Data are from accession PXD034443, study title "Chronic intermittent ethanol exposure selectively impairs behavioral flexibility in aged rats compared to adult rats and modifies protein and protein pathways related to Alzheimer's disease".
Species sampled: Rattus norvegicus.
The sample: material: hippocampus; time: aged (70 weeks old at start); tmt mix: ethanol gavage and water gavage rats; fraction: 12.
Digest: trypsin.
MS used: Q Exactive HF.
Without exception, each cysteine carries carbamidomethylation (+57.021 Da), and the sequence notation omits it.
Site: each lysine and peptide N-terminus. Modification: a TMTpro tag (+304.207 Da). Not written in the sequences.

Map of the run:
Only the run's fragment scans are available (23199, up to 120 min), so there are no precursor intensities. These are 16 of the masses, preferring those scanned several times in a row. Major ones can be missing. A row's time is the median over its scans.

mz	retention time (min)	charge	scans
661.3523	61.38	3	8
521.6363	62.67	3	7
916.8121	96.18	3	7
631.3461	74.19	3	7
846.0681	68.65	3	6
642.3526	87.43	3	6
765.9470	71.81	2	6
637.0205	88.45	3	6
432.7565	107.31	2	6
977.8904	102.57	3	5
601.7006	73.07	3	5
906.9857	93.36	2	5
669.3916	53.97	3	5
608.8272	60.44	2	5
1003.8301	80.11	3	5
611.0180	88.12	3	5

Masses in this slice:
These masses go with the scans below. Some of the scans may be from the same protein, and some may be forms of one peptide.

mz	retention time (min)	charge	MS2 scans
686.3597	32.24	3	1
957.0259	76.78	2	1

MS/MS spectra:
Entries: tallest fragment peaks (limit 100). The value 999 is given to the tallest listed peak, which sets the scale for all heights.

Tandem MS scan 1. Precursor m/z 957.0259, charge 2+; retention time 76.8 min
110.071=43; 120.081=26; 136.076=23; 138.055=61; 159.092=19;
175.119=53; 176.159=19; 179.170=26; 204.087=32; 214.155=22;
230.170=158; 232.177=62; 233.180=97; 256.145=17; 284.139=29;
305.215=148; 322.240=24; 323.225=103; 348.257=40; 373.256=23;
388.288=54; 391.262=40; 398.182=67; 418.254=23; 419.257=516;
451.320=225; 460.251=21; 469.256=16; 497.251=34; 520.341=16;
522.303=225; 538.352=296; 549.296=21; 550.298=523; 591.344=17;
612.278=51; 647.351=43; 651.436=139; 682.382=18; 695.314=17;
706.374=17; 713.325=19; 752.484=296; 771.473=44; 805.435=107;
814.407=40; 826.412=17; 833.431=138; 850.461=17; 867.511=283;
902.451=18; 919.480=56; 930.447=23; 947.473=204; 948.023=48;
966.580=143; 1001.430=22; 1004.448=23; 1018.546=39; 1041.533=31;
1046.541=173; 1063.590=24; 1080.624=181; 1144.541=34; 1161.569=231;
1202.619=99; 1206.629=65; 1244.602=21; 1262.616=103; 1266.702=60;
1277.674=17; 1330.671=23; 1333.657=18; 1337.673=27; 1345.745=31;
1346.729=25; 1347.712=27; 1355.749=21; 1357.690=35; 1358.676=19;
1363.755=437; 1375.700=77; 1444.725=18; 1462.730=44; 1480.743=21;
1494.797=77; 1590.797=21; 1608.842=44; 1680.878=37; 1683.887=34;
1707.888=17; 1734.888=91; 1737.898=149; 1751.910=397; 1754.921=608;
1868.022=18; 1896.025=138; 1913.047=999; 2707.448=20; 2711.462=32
Likeliest peptide: NMPWNVDTLSK, very high, 99%
Source protein: Hsp90 co-chaperone Cdc37 (Cdc37, Q63692)
Fragment matches: 451.320 [y1 +K] | 538.352 [y2 +S] | 651.436 [y3 +L] | 752.484 [y4 +T] | 867.511 [y5 +D] | 966.580 [y6 +V] | 1080.624 [y7 +N] | 1266.702 [y8 +W] | 1363.755 [y9 +P] | 682.382 [y9++] | 1494.797 [y10 +M] | 419.257 [b1 +N] | 550.298 [b2 +M] | 647.351 [b3 +P] | 833.431 [b4 +W] | 947.473 [b5 +N] | 1046.541 [b6 +V] | 1161.569 [b7 +D] | 1262.616 [b8 +T] | 1375.700 [b9 +L] | 1462.730 [b10 +S] | 520.341 [y2-H2O] | 1063.590 [y7-NH3] | 1345.745 [y9-H2O] | 1346.729 [y9-NH3] | 930.447 [b5-NH3] | 1144.541 [b7-NH3] | 1244.602 [b8-H2O] | 1357.690 [b9-H2O] | 1358.676 [b9-NH3] | 1444.725 [b10-H2O] | 391.262 [a1] | 522.303 [a2] | 805.435 [a4] | 919.480 [a5] | 1018.546 [a6] | 1347.712 [a9] | 948.023 [precursor-H2O++] | 1913.047 [precursor] | 256.145 [internal PW-CO] | 284.139 [internal PW] | 398.182 [internal PWN] | 497.251 [internal PWNV] | 612.278 [internal PWNVD] | 713.325 [internal PWNVDT] | 159.092 [W immonium] | 305.215 [intact tag]

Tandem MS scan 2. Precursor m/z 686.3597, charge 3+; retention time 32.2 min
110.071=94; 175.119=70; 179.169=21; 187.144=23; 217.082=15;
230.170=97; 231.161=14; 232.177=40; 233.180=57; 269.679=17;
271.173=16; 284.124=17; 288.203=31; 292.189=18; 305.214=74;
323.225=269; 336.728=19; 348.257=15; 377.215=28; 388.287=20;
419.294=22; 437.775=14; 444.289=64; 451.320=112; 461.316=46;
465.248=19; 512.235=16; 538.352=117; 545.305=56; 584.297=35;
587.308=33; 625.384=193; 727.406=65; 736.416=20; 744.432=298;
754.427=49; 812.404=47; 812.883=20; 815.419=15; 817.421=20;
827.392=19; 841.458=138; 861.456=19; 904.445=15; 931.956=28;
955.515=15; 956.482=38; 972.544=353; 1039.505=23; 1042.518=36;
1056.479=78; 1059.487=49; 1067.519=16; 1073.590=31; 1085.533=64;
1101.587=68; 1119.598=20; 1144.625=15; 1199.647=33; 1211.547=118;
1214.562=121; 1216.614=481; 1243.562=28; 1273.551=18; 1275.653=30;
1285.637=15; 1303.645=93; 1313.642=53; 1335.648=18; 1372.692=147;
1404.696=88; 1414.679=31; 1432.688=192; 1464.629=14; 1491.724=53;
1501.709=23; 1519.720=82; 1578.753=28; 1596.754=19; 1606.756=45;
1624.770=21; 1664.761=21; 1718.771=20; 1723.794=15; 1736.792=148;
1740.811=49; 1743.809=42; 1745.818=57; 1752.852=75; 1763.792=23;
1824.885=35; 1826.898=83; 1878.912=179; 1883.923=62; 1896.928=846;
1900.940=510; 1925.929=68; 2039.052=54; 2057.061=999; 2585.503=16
Likeliest peptide: RPADLDEDSESSK, very high, 99%
Source protein: FERM and PDZ domain-containing protein 4 (Frmpd3, A0A8I5ZZJ0)
Fragment matches: 451.320 [y1 +K] | 538.352 [y2 +S] | 269.679 [y2++] | 625.384 [y3 +S] | 754.427 [y4 +E] | 841.458 [y5 +S] | 956.482 [y6 +D] | 1085.533 [y7 +E] | 1313.642 [y9 +LD] | 1596.754 [y12 +PAD] | 461.316 [b1 +R] | 231.161 [b1++] | 744.432 [b4 +PAD] | 972.544 [b6 +LD] | 1101.587 [b7 +E] | 1216.614 [b8 +D] | 1303.645 [b9 +S] | 1432.688 [b10 +E] | 1519.720 [b11 +S] | 1606.756 [b12 +S] | 736.416 [y4-H2O] | 1067.519 [y7-H2O] | 1578.753 [y12-H2O] | 271.173 [b2-NH3++] | 727.406 [b4-NH3] | 955.515 [b6-NH3] | 1285.637 [b9-H2O] | 1414.679 [b10-H2O] | 1501.709 [b11-H2O] | 1073.590 [a7] | 1275.653 [a9] | 1404.696 [a10] | 1491.724 [a11] | 2057.061 [precursor] | 284.124 [internal PAD] | 512.235 [internal PADLD] | 305.214 [intact tag]

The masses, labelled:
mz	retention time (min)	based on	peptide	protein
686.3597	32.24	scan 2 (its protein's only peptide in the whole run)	RPADLDEDSESSK	Frmpd3 (rests on one peptide)
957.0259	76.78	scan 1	NMPWNVDTLSK	Cdc37